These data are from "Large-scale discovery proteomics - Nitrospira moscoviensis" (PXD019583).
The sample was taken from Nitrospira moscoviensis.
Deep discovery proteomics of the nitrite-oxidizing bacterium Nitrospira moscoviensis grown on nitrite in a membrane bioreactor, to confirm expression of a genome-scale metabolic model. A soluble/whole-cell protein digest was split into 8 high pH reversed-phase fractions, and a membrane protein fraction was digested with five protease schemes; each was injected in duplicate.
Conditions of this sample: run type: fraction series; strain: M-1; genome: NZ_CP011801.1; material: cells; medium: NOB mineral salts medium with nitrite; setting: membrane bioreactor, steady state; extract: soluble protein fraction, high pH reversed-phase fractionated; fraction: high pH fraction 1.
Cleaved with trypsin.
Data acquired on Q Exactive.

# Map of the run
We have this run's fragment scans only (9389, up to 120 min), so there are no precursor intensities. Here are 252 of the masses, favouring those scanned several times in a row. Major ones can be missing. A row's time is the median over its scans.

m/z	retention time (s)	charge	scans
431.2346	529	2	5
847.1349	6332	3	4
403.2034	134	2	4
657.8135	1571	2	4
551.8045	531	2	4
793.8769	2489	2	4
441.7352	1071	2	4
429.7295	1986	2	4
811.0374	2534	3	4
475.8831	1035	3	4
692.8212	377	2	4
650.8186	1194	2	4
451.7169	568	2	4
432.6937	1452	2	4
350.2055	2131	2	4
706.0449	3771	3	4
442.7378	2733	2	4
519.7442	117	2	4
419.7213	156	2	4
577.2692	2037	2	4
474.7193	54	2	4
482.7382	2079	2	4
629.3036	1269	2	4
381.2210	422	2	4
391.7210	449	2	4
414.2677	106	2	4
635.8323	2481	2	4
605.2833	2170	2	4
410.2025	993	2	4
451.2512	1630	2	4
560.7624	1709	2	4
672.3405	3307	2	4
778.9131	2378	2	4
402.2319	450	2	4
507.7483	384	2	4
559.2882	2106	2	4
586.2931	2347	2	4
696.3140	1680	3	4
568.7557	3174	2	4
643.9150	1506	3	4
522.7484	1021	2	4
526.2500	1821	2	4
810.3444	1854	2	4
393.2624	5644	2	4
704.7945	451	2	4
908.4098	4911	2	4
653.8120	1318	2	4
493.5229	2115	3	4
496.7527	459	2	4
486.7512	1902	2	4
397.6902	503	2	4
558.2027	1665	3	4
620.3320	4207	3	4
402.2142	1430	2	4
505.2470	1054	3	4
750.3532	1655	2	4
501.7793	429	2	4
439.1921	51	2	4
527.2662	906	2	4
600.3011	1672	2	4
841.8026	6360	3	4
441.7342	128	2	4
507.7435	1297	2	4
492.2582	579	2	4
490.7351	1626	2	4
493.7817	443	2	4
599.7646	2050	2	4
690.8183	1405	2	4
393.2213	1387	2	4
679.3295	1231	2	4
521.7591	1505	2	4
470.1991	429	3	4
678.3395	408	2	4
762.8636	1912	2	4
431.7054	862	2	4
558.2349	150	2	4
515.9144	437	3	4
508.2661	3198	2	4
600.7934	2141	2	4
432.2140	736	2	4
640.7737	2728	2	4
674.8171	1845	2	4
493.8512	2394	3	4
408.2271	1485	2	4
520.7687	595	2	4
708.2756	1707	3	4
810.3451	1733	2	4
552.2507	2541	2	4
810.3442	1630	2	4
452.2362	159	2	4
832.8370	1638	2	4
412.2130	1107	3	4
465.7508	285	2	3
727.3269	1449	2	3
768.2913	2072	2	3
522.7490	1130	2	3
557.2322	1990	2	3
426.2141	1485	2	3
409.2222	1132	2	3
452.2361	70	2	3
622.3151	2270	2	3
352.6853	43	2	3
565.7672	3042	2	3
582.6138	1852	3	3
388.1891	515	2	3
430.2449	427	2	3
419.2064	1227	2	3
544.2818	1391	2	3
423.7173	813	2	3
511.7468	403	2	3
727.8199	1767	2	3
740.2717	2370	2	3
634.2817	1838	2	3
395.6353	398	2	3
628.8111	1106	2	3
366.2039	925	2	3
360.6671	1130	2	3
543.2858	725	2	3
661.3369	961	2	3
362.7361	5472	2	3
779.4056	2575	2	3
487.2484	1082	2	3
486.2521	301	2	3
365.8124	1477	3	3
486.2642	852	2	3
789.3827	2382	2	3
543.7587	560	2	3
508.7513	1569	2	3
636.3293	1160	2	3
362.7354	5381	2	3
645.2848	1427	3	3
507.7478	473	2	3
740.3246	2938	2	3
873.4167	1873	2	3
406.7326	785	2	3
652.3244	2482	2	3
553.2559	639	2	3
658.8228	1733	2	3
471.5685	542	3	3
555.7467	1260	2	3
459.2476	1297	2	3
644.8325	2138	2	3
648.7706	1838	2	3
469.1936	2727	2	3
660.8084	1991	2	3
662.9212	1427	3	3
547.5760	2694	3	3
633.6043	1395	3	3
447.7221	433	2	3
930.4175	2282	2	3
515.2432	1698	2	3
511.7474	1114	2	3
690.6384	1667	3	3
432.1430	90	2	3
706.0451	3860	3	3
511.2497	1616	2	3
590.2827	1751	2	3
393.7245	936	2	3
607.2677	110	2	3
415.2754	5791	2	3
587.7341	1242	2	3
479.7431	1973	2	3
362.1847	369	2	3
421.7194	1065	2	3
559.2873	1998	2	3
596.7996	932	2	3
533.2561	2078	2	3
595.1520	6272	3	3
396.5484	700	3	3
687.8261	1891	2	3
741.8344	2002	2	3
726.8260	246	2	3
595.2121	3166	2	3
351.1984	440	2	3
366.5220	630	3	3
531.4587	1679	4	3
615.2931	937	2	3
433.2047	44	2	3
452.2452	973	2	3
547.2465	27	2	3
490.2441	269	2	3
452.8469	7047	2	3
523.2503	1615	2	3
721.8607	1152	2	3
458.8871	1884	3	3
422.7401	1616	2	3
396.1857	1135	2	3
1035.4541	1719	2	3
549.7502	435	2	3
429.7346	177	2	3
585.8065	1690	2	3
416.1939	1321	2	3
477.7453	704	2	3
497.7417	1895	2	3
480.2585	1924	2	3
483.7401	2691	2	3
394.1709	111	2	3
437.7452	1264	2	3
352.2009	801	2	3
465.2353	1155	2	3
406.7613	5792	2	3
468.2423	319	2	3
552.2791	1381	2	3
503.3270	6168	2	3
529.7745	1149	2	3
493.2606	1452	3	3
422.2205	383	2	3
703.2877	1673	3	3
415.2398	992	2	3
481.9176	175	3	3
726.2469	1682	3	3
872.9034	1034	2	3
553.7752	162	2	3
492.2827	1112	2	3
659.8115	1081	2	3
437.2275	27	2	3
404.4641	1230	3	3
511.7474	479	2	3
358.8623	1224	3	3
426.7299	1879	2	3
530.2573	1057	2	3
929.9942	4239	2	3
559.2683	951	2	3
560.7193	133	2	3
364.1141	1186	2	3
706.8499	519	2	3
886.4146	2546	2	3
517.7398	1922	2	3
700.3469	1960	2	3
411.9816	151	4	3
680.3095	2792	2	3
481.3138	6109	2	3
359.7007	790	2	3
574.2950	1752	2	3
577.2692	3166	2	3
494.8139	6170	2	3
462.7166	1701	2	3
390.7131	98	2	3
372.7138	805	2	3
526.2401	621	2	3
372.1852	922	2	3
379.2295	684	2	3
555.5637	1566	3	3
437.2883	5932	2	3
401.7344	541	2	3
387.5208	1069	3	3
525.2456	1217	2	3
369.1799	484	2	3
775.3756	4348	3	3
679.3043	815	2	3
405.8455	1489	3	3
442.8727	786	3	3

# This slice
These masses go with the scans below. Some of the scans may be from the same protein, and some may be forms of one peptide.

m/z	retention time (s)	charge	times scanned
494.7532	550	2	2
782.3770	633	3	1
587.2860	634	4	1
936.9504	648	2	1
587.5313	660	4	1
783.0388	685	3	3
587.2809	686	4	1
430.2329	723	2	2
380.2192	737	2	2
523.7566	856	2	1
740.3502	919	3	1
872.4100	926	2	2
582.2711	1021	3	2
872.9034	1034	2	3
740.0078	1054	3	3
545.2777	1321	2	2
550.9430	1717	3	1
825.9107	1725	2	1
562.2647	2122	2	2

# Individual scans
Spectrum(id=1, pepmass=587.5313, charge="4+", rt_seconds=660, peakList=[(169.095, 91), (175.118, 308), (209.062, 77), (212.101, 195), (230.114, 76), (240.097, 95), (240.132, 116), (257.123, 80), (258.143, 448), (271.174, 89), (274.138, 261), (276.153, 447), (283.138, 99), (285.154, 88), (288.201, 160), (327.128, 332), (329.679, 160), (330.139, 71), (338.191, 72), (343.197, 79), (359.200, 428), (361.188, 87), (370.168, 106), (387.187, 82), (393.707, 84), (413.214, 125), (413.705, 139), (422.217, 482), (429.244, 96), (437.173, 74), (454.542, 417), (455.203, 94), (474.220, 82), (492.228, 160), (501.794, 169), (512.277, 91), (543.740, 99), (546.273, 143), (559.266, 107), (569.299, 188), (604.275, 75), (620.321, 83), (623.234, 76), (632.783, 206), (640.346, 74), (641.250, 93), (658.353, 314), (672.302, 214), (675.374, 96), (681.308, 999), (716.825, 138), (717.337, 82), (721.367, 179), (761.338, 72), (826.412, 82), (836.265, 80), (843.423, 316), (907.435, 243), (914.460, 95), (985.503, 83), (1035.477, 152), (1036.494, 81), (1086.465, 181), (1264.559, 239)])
Peptide call: KAASATGAQGAAPGGN(+0.98)GAGETKTDEK with an M+1 precursor
Probability correct: 0.90
Could also be: n/a
From: Chaperone protein DnaK (dnaK, A0A0K2GDF1)
Assigned peaks:
y2 276.15
y4 492.23
y5 620.32
y6 721.37
y6 2+ 361.19
y8 907.44
y12 2+ 604.28
y13 1264.56
y13 2+ 632.78
y14 2+ 681.31
y14 3+ 454.54
y15 2+ 716.83
b3 271.17
b5 429.24
b8 658.35
b8 2+ 329.68
b9 2+ 393.71
b10 843.42
b10 2+ 422.22
b11 914.46
b12 985.50
y2-H2O 258.14
y4-H2O 474.22
y14-H2O 2+ 672.30
b6-H2O 512.28
b7-H2O 569.30
b7-H2O 2+ 285.15
b8-H2O 640.35
b10-H2O 2+ 413.21
b10-NH3 2+ 413.71
internal AP 169.10
internal PGG 212.10
internal AAS 230.11
internal AAP 240.13
internal GAQ 257.12
internal APGG 283.14
internal PGGN(+0.98) 327.13

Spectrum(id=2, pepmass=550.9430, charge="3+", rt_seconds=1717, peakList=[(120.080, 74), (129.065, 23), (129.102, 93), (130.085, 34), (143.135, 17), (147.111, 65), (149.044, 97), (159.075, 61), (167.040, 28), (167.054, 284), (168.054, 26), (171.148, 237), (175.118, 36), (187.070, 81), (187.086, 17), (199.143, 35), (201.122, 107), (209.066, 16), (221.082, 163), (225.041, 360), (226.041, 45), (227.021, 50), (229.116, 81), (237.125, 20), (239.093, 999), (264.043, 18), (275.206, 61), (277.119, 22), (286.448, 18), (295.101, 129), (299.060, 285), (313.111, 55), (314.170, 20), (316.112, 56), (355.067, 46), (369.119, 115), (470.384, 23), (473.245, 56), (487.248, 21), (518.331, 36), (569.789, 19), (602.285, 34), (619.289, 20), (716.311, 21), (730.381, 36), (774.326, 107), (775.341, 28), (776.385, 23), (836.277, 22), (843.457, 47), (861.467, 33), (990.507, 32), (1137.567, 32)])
Peptide call: VVDAEFEEVDKDKK
Probability correct: 0.99
Could also be: n/a
From: Chaperone protein DnaK (dnaK, A0A0K2GDF1)
Assigned peaks:
y1 147.11
y2 275.21
y4 518.33
y7 861.47
y8 990.51
y9 1137.57
y13 2+ 776.39
b2 199.14
b3 314.17
y1-H2O 129.10
y1-NH3 130.09
y7-H2O 843.46
y8-NH3 2+ 487.25
a2 171.15
Imm-F 120.08

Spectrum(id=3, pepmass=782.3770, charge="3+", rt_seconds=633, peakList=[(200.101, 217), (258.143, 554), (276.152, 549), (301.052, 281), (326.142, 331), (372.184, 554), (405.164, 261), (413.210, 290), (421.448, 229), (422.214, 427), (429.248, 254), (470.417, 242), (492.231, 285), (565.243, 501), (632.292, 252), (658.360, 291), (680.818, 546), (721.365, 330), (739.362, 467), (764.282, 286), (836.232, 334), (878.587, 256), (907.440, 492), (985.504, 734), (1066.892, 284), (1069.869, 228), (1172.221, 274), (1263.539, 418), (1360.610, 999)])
Peptide call: KAASATGAQGAAPGGNGAGETKTDEK
Probability correct: 0.90
Could also be: n/a
From: Chaperone protein DnaK (dnaK, A0A0K2GDF1)
Assigned peaks:
y2 276.15
y4 492.23
y6 721.37
y8 907.44
y13 2+ 632.29
y14 1360.61
y14 2+ 680.82
b5 429.25
b8 658.36
b10 2+ 422.21
b12 985.50
y2-H2O 258.14
b10-H2O 2+ 413.21
b19-H2O 2+ 739.36
internal AQ 200.10
internal PGGN 326.14

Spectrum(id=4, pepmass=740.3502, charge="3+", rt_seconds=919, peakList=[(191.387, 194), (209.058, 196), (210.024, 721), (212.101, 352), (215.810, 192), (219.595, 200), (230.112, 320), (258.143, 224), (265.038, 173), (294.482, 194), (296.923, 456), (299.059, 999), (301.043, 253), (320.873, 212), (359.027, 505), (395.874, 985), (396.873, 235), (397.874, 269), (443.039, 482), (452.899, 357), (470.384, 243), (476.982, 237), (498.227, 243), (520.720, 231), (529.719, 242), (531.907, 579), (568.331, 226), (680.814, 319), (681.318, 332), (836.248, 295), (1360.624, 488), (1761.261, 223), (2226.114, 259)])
Peptide call: AASATGAQGAAPGGNGAGETKTDEK with an M+2 precursor
Probability correct: 0.60
Could also be: none of these (0.40)
From: Chaperone protein DnaK (dnaK, A0A0K2GDF1), if the peptide is right
Assigned peaks:
y14 1360.62
y14 2+ 680.81
b3 230.11
y2-H2O 258.14
b3-H2O 212.10
y14 2+ 13C 681.32

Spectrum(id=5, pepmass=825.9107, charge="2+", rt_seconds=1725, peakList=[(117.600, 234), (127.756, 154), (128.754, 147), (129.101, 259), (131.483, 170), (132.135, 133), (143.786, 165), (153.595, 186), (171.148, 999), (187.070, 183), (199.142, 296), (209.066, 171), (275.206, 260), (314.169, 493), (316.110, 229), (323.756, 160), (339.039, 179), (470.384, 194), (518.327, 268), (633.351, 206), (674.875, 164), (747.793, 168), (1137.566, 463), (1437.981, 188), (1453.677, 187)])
Same neutral mass as scan 2, at another charge and at about the same time. Recurring here: that scan's b2, b3, y2, y4 and y9.
Peptide call: VVDAEFEEVDKDKK
Probability correct: 0.90
Could also be: n/a
From: Chaperone protein DnaK (dnaK, A0A0K2GDF1)
Assigned peaks:
y2 275.21
y4 518.33
y5 633.35
y9 1137.57
b2 199.14
b3 314.17
y1-H2O 129.10
a2 171.15
internal DA 187.07
internal DAE 316.11

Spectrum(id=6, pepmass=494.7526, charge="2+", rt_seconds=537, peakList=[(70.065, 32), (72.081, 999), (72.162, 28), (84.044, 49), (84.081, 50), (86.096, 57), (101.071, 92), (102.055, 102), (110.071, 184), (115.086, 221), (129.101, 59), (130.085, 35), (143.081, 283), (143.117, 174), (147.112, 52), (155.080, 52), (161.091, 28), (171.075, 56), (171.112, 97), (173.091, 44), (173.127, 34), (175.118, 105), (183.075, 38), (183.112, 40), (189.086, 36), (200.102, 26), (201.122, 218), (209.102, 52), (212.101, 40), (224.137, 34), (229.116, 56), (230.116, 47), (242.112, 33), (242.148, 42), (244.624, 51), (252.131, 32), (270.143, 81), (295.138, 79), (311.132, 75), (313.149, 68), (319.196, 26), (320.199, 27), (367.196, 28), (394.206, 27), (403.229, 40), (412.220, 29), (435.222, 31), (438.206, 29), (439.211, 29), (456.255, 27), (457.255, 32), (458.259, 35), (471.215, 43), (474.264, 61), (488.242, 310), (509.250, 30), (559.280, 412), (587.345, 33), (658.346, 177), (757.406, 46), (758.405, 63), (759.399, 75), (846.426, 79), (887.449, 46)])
Peptide call: AASTVAPSER
Probability correct: 0.99
Could also be: n/a
From: PilZ domain-containing protein (NITMOv2_4057, A0A0K2GHP2)
Assigned peaks:
y1 175.12
y4 488.24
y5 559.28
y6 658.35
y7 759.40
y8 846.43
b2 143.08
y4-NH3 471.22
b3-H2O 212.10
b4-H2O 313.15
b5-H2O 412.22
a2 115.09
internal VA-CO 143.12
internal ST-CO 161.09
internal ST-H2O 171.08
internal VA 171.11
internal TV-CO 173.13
internal TV-H2O 183.11
internal ST 189.09
internal TV 201.12
Imm-P 70.07
Imm-V 72.08
Imm-E-H2O 84.04
Imm-E 102.06

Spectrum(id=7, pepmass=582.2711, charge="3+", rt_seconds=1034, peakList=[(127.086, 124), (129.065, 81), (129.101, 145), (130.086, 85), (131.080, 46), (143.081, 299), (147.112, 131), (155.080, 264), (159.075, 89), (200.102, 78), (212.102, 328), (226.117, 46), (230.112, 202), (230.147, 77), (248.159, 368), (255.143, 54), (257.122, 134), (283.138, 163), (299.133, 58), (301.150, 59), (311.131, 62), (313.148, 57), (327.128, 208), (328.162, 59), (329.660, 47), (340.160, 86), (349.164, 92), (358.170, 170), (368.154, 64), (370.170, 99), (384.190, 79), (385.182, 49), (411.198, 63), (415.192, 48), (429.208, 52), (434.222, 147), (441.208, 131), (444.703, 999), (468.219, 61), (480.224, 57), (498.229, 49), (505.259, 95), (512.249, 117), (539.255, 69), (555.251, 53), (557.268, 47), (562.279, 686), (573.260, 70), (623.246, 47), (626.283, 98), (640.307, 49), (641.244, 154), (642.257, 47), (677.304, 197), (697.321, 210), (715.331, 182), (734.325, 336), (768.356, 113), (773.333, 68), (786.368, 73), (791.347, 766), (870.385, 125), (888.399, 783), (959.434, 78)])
Peptide call: AASATGAQGAAPGGN(+0.98)GAGETK
Probability correct: 0.99
Could also be: n/a
From: Chaperone protein DnaK (dnaK, A0A0K2GDF1)
Assigned peaks:
y1 147.11
y2 248.16
y4 434.22
y5 505.26
y6 562.28
y7 677.30
y8 734.33
y9 791.35
y10 888.40
y10 2+ 444.70
y11 959.43
y11 2+ 480.22
b2 143.08
b3 230.11
b4 301.15
b9 715.33
b10 786.37
y1-H2O 129.10
y1-NH3 130.09
y2-H2O 230.15
y9-H2O 773.33
y10-H2O 870.39
b3-H2O 212.10
b4-H2O 283.14
b5-H2O 384.19
b6-H2O 441.21
b8-H2O 640.31
b9-H2O 697.32
b10-H2O 768.36
internal PG-CO 127.09
internal GA 129.07
internal AS-CO 131.08
internal PG 155.08
internal AS 159.08
internal AQ 200.10
internal APG 226.12
internal GAQ 257.12
internal PGGN(+0.98) 327.13
internal AQGA 328.16
internal TGAQ 358.17

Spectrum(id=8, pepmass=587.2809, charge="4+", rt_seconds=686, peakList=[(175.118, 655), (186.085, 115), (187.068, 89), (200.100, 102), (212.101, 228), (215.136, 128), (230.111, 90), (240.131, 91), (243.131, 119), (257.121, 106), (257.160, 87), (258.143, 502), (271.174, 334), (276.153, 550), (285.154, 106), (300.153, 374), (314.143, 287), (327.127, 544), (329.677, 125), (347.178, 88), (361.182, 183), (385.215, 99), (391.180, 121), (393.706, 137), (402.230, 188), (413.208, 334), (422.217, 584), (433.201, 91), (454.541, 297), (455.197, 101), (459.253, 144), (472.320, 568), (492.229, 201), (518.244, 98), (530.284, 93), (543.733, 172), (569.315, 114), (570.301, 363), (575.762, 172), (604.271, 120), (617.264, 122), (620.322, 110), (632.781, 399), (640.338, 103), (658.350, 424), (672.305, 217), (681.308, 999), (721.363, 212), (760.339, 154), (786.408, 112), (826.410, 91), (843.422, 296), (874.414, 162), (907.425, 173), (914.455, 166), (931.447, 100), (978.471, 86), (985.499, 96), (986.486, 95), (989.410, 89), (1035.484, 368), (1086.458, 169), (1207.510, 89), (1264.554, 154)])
Relative to scan 3, the neutral mass is about 0.99 Da heavier. Recurring here: scan 3's b8, b10 2+, b12, y2, y4, y6 and y8. Moved by the same mass, divided by the ion's charge: scan 3's y13 2+ to 632.78, y14 2+ to 681.31.
Peptide call: KAASATGAQGAAPGGN(+0.98)GAGETKTDEK
Probability correct: 0.99
Could also be: n/a
From: Chaperone protein DnaK (dnaK, A0A0K2GDF1)
Assigned peaks:
y2 276.15
y3 391.18
y4 492.23
y5 620.32
y6 721.36
y6 2+ 361.18
y8 907.43
y9 978.47
y10 1035.48
y10 2+ 518.24
y11 2+ 575.76
y12 2+ 604.27
y13 1264.55
y13 2+ 632.78
y14 2+ 681.31
y14 3+ 454.54
b3 271.17
b6 530.28
b8 658.35
b8 2+ 329.68
b9 786.41
b9 2+ 393.71
b10 843.42
b10 2+ 422.22
b11 914.46
b12 985.50
y2-H2O 258.14
y14-H2O 2+ 672.31
b7-H2O 2+ 285.15
b8-H2O 640.34
b10-NH3 826.41
b10-H2O 2+ 413.21
internal QG 186.09
internal GE 187.07
internal AQ 200.10
internal PGG 212.10
internal AAS 230.11
internal AAP 240.13
internal GAQ 257.12
internal GAQG 314.14
internal PGGN(+0.98) 327.13

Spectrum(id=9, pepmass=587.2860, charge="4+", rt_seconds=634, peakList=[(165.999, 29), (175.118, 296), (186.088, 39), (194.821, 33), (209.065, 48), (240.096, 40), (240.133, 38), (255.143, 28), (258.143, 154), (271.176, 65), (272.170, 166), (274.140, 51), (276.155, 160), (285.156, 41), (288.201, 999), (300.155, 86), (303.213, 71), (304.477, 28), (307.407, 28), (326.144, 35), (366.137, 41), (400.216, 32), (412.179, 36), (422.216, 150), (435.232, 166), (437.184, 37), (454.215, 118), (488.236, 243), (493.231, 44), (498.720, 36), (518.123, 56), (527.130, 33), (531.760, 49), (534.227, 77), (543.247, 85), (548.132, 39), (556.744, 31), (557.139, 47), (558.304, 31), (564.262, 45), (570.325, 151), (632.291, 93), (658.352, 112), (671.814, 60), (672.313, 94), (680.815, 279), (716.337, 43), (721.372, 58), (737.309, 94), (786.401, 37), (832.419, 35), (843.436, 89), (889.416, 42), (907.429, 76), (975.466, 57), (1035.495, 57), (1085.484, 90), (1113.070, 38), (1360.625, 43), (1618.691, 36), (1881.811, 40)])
Peptide call: KAASATGAQGAAPGGNGAGETKTDEK with an M+1 precursor
Probability correct: 0.90
Could also be: n/a
From: Chaperone protein DnaK (dnaK, A0A0K2GDF1)
Assigned peaks:
y2 276.16
y6 721.37
y8 907.43
y8 2+ 454.22
y10 1035.50
y13 2+ 632.29
y14 1360.63
y14 2+ 680.82
y15 2+ 716.34
b3 271.18
b8 658.35
b9 786.40
b10 843.44
b10 2+ 422.22
y2-H2O 258.14
y7-H2O 832.42
y8-H2O 889.42
y14-H2O 2+ 671.81
y14-NH3 2+ 672.31
b7-H2O 2+ 285.16
internal GAG 186.09
internal AAP 240.13
internal PGGN 326.14

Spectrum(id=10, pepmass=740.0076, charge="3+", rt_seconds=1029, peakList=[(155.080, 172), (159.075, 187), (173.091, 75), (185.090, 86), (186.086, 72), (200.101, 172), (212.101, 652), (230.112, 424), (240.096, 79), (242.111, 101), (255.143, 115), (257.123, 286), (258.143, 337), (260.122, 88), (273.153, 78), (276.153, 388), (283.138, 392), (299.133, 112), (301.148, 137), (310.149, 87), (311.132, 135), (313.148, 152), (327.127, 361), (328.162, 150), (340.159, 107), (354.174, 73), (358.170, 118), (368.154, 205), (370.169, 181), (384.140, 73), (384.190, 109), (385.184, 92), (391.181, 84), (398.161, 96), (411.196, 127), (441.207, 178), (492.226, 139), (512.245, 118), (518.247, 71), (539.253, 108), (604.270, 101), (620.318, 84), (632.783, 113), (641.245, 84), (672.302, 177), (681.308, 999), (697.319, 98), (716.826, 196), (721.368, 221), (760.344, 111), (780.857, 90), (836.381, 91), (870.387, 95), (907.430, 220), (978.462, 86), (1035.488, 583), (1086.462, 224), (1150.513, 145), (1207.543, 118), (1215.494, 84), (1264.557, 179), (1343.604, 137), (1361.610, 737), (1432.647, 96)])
Compared with scan 8, the neutral mass is about 128.09 Da lighter. Recurring here: that scan's y8, y9, y10, y10 2+, y12 2+, y13, y13 2+ and y14 2+.
Peptide call: AASATGAQGAAPGGN(+0.98)GAGETKTDEK
Probability correct: 0.99
Could also be: n/a
From: Chaperone protein DnaK (dnaK, A0A0K2GDF1)
Assigned peaks:
y2 276.15
y3 391.18
y4 492.23
y5 620.32
y6 721.37
y8 907.43
y9 978.46
y10 1035.49
y10 2+ 518.25
y11 1150.51
y12 1207.54
y12 2+ 604.27
y13 1264.56
y13 2+ 632.78
y14 1361.61
y14 2+ 681.31
y15 1432.65
y15 2+ 716.83
y17 2+ 780.86
b3 230.11
b4 301.15
y2-H2O 258.14
y14-H2O 1343.60
y14-H2O 2+ 672.30
b3-H2O 212.10
b4-H2O 283.14
b6-H2O 441.21
b7-H2O 512.25
b9-H2O 697.32
a4 273.15
internal PG 155.08
internal AS 159.08
internal AT 173.09
internal QG 186.09
internal AQ 200.10
internal SAT-H2O 242.11
internal GAQ 257.12
internal SAT 260.12
internal PGGN(+0.98) 327.13
internal AQGA 328.16
internal TGAQ 358.17

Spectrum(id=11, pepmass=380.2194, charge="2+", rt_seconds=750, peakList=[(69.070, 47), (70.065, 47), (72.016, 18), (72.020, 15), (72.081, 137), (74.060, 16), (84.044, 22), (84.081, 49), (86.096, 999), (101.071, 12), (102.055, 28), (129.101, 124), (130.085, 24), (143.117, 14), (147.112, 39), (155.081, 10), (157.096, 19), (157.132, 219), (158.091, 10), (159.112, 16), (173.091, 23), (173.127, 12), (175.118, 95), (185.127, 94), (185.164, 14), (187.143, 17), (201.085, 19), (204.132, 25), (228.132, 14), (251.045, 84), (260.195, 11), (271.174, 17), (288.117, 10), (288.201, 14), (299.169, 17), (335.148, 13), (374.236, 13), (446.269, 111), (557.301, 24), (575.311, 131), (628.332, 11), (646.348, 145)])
Peptide call: IAEGTIR
Probability correct: 0.98
Could also be: n/a
From: GDP-mannose pyrophosphatase (nudF, A0A0K2G6W8)
Assigned peaks:
y1 175.12
y2 288.20
y4 446.27
y5 575.31
y6 646.35
b2 185.13
y1-NH3 158.09
y2-NH3 271.17
y5-H2O 557.30
y6-H2O 628.33
a2 157.13
internal AE-CO 173.09
internal AE 201.09
internal EGT 288.12
Imm-T 74.06
Imm-E-H2O 84.04
Imm-L/I 86.10
Imm-E 102.06

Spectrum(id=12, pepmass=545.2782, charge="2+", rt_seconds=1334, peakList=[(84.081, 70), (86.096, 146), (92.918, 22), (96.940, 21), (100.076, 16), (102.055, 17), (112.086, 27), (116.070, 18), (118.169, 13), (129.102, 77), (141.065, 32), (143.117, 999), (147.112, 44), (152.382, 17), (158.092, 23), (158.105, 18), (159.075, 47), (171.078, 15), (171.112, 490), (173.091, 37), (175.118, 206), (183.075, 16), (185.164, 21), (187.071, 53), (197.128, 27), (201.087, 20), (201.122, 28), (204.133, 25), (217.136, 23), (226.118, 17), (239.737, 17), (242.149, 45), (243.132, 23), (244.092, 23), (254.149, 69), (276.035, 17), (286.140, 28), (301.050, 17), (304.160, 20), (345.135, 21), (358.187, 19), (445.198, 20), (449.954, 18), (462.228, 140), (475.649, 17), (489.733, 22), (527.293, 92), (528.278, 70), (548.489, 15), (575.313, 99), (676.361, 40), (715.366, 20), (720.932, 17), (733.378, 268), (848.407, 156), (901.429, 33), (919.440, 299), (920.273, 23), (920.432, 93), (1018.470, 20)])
Peptide call: AVADGTISAER
Probability correct: 0.99
Could also be: n/a
From: Beta-N-acetylglucosaminidase (nagZ, A0A0K2G6R4)
Assigned peaks:
y1 175.12
y2 304.16
y4 462.23
y5 575.31
y6 676.36
y7 733.38
y8 848.41
y9 919.44
b2 171.11
b3 242.15
b8 715.37
y1-NH3 158.09
y4-NH3 445.20
y7-H2O 2+ 358.19
y9-H2O 901.43
a2 143.12
internal GT-H2O 141.07
internal GT 159.08
internal AE-CO 173.09
internal AE-H2O 183.08
internal AD 187.07
internal AE 201.09
internal IS 201.12
internal ADG 244.09
internal VAD 286.14
Imm-L/I 86.10
Imm-E 102.06
Imm-R-NH3 112.09

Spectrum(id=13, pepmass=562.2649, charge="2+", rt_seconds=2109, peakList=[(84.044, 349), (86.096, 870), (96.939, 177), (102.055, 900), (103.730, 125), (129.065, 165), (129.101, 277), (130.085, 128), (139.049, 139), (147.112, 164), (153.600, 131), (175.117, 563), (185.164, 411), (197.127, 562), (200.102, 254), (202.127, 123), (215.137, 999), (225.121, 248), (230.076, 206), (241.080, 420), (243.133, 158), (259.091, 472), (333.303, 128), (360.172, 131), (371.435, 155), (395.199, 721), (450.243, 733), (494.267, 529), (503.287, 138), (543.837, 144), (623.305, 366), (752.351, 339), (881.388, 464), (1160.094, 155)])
Peptide call: ELEEEVGYR
Probability correct: 0.99
Could also be: n/a
From: GDP-mannose pyrophosphatase (nudF, A0A0K2G6W8)
Assigned peaks:
y1 175.12
y3 395.20
y4 494.27
y5 623.31
y6 752.35
y7 881.39
b2 243.13
b2-H2O 225.12
a1 102.06
a2 215.14
internal EE-H2O 241.08
internal EE 259.09
Imm-E-H2O 84.04
Imm-L/I 86.10

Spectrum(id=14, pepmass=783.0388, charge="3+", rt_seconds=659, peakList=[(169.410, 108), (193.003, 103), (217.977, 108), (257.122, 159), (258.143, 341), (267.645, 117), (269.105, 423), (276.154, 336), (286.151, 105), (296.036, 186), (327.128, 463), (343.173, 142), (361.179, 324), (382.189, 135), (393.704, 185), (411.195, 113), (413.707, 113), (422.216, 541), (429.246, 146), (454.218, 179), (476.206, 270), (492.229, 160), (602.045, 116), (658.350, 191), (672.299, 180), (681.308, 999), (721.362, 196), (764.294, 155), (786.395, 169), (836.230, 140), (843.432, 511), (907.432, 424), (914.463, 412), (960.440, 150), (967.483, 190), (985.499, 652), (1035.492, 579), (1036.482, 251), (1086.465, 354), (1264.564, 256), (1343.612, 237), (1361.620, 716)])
Peptide call: KAASATGAQGAAPGGN(+0.98)GAGETKTDEK with an M+1 precursor
Probability correct: 0.90
Could also be: n/a
From: Chaperone protein DnaK (dnaK, A0A0K2GDF1)
Assigned peaks:
y2 276.15
y4 492.23
y6 721.36
y8 907.43
y8 2+ 454.22
y10 1035.49
y13 1264.56
y14 1361.62
y14 2+ 681.31
b5 429.25
b8 658.35
b9 786.40
b9 2+ 393.70
b10 843.43
b10 2+ 422.22
b11 914.46
b12 985.50
y2-H2O 258.14
y9-H2O 960.44
y14-H2O 1343.61
y14-H2O 2+ 672.30
b10-NH3 2+ 413.71
b12-H2O 967.48
internal GAQ 257.12
internal PGGN(+0.98) 327.13

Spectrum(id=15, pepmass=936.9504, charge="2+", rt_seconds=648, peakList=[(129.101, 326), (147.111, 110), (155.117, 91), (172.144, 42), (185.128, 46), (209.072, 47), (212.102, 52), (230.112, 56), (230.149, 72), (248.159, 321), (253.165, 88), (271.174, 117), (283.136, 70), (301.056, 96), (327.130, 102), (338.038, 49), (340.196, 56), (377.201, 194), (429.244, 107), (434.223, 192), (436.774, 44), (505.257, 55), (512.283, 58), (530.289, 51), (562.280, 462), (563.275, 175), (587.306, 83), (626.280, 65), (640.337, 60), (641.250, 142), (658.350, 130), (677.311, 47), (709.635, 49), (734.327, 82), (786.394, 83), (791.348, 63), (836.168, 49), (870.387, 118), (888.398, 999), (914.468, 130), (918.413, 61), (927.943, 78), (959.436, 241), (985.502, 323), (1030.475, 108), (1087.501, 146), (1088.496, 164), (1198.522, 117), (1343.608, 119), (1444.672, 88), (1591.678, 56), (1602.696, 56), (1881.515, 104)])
Against scan 7, the neutral mass is about 128.09 Da heavier. The peaks in common include scan 7's y4, y5, y6, y7, y8, y9, y10 and y11. Shifted by that mass: that scan's b2 to 271.17 (b3 here), b4 to 429.24 (b5 here), b10 to 914.47 (b11 here).
Peptide call: KAASATGAQGAAPGGN(+0.98)GAGETK
Probability correct: 0.99
Could also be: n/a
From: Chaperone protein DnaK (dnaK, A0A0K2GDF1)
Assigned peaks:
y1 147.11
y2 248.16
y3 377.20
y4 434.22
y5 505.26
y6 562.28
y7 677.31
y8 734.33
y9 791.35
y10 888.40
y11 959.44
y12 1030.48
y13 1087.50
y16 1343.61
y17 1444.67
b3 271.17
b5 429.24
b6 530.29
b7 587.31
b8 658.35
b9 786.39
b11 914.47
b12 985.50
y1-H2O 129.10
y2-H2O 230.15
y10-H2O 870.39
y14-NH3 1198.52
b3-H2O 253.17
b4-H2O 340.20
b6-H2O 512.28
b8-H2O 640.34
a2 172.14
precursor-H2O 2+ 927.94
internal PGG 212.10
internal AAS 230.11
internal APGG 283.14
internal PGGN(+0.98) 327.13
y13 13C 1088.50

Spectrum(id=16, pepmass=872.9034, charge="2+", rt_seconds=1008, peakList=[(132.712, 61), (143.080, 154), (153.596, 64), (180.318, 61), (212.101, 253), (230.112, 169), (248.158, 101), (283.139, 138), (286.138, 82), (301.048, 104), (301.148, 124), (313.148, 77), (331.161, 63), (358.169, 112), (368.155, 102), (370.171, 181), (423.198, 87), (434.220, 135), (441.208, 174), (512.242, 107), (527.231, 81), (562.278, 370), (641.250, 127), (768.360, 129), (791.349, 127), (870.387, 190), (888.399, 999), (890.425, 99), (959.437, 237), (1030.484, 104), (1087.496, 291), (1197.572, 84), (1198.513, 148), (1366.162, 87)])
The same neutral mass as scan 7, in a different charge state and at about the same time. Shared peaks include scan 7's b3, b4, y2, y4, y6, y9, y10 and y11.
Peptide call: AASATGAQGAAPGGN(+0.98)GAGETK
Probability correct: 0.98
Could also be: n/a
From: Chaperone protein DnaK (dnaK, A0A0K2GDF1)
Assigned peaks:
y2 248.16
y4 434.22
y6 562.28
y9 791.35
y10 888.40
y11 959.44
y13 1087.50
b2 143.08
b3 230.11
b4 301.15
y10-H2O 870.39
y14-NH3 1198.51
b3-H2O 212.10
b4-H2O 283.14
b6-H2O 441.21
b7-H2O 512.24
b10-H2O 768.36
internal ASAT 331.16
internal TGAQ 358.17

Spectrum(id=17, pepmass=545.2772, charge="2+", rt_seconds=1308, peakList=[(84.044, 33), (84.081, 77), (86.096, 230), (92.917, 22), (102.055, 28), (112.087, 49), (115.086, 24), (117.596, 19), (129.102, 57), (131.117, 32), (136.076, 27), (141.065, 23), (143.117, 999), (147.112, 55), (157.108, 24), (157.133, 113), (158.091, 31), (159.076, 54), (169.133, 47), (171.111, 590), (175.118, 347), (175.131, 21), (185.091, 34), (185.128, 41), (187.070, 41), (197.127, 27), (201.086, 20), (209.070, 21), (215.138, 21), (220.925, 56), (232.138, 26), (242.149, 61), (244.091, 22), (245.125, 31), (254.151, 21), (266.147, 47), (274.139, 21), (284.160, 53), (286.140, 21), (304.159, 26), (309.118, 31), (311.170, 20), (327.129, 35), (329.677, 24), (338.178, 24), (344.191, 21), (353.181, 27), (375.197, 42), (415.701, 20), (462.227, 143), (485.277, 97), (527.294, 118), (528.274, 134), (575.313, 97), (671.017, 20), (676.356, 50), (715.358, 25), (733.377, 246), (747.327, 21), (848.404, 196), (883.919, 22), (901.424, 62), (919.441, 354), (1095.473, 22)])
Same precursor as scan 12 and at about the same time. Recurring here: scan 12's y1, y2, y4, y5, y6, y7, y8 and y9.
Peptide call: AVADGTISAER
Probability correct: 0.99
Could also be: n/a
From: Beta-N-acetylglucosaminidase (nagZ, A0A0K2G6R4)
Assigned peaks:
y1 175.12
y2 304.16
y3 375.20
y4 462.23
y5 575.31
y6 676.36
y7 733.38
y8 848.40
y9 919.44
b2 171.11
b3 242.15
b8 715.36
y1-H2O 157.11
y1-NH3 158.09
y6-H2O 2+ 329.68
y8-H2O 2+ 415.70
y9-H2O 901.42
a2 143.12
internal GT-H2O 141.07
internal GT 159.08
internal AD 187.07
internal TI-H2O 197.13
internal AE 201.09
internal TI 215.14
internal ADG 244.09
internal VAD 286.14
Imm-E-H2O 84.04
Imm-L/I 86.10
Imm-E 102.06
Imm-R-NH3 112.09

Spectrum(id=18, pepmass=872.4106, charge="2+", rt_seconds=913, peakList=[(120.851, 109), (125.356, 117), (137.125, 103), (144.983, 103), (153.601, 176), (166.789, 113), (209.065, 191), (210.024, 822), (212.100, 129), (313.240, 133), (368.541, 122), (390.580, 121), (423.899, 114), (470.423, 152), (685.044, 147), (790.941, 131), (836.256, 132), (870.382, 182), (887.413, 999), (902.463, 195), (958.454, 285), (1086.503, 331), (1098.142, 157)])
Relative to scan 16, the neutral mass is about 0.99 Da lighter. Shifted by that mass: that scan's y10 to 887.41, y11 to 958.45, y13 to 1086.50.
Peptide call: AASATGAQGAAPGGNGAGETK
Probability correct: 0.60
Could also be: none of these (0.40)
From: Chaperone protein DnaK (dnaK, A0A0K2GDF1), if the peptide is right
Assigned peaks:
y10 887.41
y11 958.45
y13 1086.50
y10-NH3 870.38
b3-H2O 212.10

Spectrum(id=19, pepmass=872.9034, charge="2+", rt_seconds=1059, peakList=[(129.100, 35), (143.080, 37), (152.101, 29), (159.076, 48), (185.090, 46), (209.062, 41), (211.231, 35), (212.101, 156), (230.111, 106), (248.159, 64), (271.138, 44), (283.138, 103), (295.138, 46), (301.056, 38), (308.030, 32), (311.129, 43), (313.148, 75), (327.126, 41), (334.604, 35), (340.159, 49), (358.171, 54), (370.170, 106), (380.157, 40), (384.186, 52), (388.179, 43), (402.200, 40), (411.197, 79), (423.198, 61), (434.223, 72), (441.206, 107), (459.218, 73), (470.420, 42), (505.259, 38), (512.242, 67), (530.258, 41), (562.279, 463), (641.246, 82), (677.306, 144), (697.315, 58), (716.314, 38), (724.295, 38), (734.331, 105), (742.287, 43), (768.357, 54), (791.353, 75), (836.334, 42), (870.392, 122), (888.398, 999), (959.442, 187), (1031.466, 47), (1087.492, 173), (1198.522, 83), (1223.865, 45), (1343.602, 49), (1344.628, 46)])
The same precursor as scan 16. The peaks in common include that scan's b3, y2, y4, y6, y9, y10, y11 and y13.
Peptide call: AASATGAQGAAPGGN(+0.98)GAGETK
Probability correct: 0.99
Could also be: n/a
From: Chaperone protein DnaK (dnaK, A0A0K2GDF1)
Assigned peaks:
y2 248.16
y4 434.22
y5 505.26
y6 562.28
y7 677.31
y8 734.33
y9 791.35
y10 888.40
y11 959.44
y13 1087.49
y16 1343.60
b2 143.08
b3 230.11
b5 402.20
b6 459.22
b7 530.26
y1-H2O 129.10
y8-H2O 716.31
y10-H2O 870.39
y14-NH3 1198.52
b3-H2O 212.10
b4-H2O 283.14
b5-H2O 384.19
b6-H2O 441.21
b7-H2O 512.24
b9-H2O 697.32
b10-H2O 768.36
internal AS 159.08
internal PGGN(+0.98) 327.13
internal TGAQ 358.17

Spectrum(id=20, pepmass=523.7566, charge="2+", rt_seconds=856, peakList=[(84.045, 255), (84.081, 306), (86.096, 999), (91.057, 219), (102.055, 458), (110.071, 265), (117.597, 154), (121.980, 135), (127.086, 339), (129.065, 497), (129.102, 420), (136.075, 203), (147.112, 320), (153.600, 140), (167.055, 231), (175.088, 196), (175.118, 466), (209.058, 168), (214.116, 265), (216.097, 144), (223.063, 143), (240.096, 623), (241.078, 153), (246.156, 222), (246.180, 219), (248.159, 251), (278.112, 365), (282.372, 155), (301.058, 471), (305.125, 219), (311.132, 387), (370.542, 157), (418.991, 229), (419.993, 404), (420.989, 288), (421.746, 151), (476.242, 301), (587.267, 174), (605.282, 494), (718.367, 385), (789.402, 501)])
Peptide call: EQAIEETAR
Probability correct: 0.99
Could also be: n/a
From: D-glycero-beta-D-manno-heptose 1-phosphate adenylyltransferase (rfaEb, A0A0K2GK64)
Assigned peaks:
y1 175.12
y2 246.16
y4 476.24
y5 605.28
y6 718.37
y7 789.40
y5-H2O 587.27
b2-H2O 240.10
b2-NH3 241.08
b3-H2O 311.13
a1 102.06
Imm-E-H2O 84.05
Imm-L/I 86.10

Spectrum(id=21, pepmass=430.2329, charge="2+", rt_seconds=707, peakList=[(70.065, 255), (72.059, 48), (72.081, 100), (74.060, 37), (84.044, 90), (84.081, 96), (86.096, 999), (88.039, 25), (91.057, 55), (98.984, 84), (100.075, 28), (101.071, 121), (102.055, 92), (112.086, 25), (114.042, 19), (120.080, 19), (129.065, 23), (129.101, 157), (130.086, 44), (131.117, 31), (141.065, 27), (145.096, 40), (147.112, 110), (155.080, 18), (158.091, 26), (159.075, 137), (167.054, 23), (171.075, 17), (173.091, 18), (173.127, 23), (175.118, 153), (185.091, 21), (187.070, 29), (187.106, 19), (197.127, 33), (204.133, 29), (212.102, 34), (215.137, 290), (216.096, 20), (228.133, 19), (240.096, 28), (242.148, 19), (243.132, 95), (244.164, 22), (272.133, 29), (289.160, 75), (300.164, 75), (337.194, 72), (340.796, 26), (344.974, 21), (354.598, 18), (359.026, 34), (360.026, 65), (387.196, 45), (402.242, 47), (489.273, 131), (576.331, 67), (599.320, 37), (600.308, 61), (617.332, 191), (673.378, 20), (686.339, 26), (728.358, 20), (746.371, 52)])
Peptide call: LEQSLNR
Probability correct: 0.99
Could also be: n/a
From: Beta-N-acetylglucosaminidase (nagZ, A0A0K2G6R4)
Assigned peaks:
y1 175.12
y2 289.16
y3 402.24
y4 489.27
y5 617.33
y6 746.37
b2 243.13
y1-NH3 158.09
y2-NH3 272.13
y5-H2O 599.32
y5-NH3 600.31
y5-H2O 2+ 300.16
y6-H2O 728.36
a2 215.14
internal QS 216.10
internal LN 228.13
Imm-E-H2O 84.04
Imm-L/I 86.10
Imm-Q 101.07
Imm-E 102.06
Imm-R-NH3 112.09

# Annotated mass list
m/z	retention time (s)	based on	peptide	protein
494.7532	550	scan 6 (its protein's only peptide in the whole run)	AASTVAPSER	PilZ domain-containing protein (A0A0K2GHP2) (rests on one peptide)
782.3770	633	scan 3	KAASATGAQGAAPGGNGAGETKTDEK	dnaK
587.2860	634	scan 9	KAASATGAQGAAPGGNGAGETKTDEK with an M+1 precursor	dnaK
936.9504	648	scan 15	KAASATGAQGAAPGGN(+0.98)GAGETK	dnaK
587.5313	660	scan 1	KAASATGAQGAAPGGN(+0.98)GAGETKTDEK with an M+1 precursor	dnaK
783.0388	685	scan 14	KAASATGAQGAAPGGN(+0.98)GAGETKTDEK with an M+1 precursor	dnaK
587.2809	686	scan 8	KAASATGAQGAAPGGN(+0.98)GAGETKTDEK	dnaK
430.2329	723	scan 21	LEQSLNR	nagZ
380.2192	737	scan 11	IAEGTIR	nudF
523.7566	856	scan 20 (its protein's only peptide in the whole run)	EQAIEETAR	rfaEb (rests on one peptide)
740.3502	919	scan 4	AASATGAQGAAPGGNGAGETKTDEK with an M+2 precursor (uncertain)	dnaK, if the peptide is right
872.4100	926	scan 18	AASATGAQGAAPGGNGAGETK (uncertain)	dnaK, if the peptide is right
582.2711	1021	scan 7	AASATGAQGAAPGGN(+0.98)GAGETK	dnaK
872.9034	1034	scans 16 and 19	AASATGAQGAAPGGN(+0.98)GAGETK	dnaK
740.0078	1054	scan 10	AASATGAQGAAPGGN(+0.98)GAGETKTDEK	dnaK
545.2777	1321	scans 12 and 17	AVADGTISAER	nagZ
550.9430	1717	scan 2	VVDAEFEEVDKDKK	dnaK
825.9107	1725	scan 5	VVDAEFEEVDKDKK	dnaK
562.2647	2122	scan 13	ELEEEVGYR	nudF

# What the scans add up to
- Scans 1, 2, 3, 5, 7, 8, 9, 10, 14, 15, 16 and 19: 5 peptides of Chaperone protein DnaK (dnaK, A0A0K2GDF1). These scans cover residues 600-639 of its 639 residues. Scans 4 and 18 may belong here too.
- Scans 11 and 13: 2 peptides of GDP-mannose pyrophosphatase (nudF, A0A0K2G6W8). These scans cover residues 83-91 and 147-153 of its 171 residues.
- Scans 12, 17 and 21: 2 peptides of Beta-N-acetylglucosaminidase (nagZ, A0A0K2G6R4). These scans cover residues 302-319 of its 367 residues.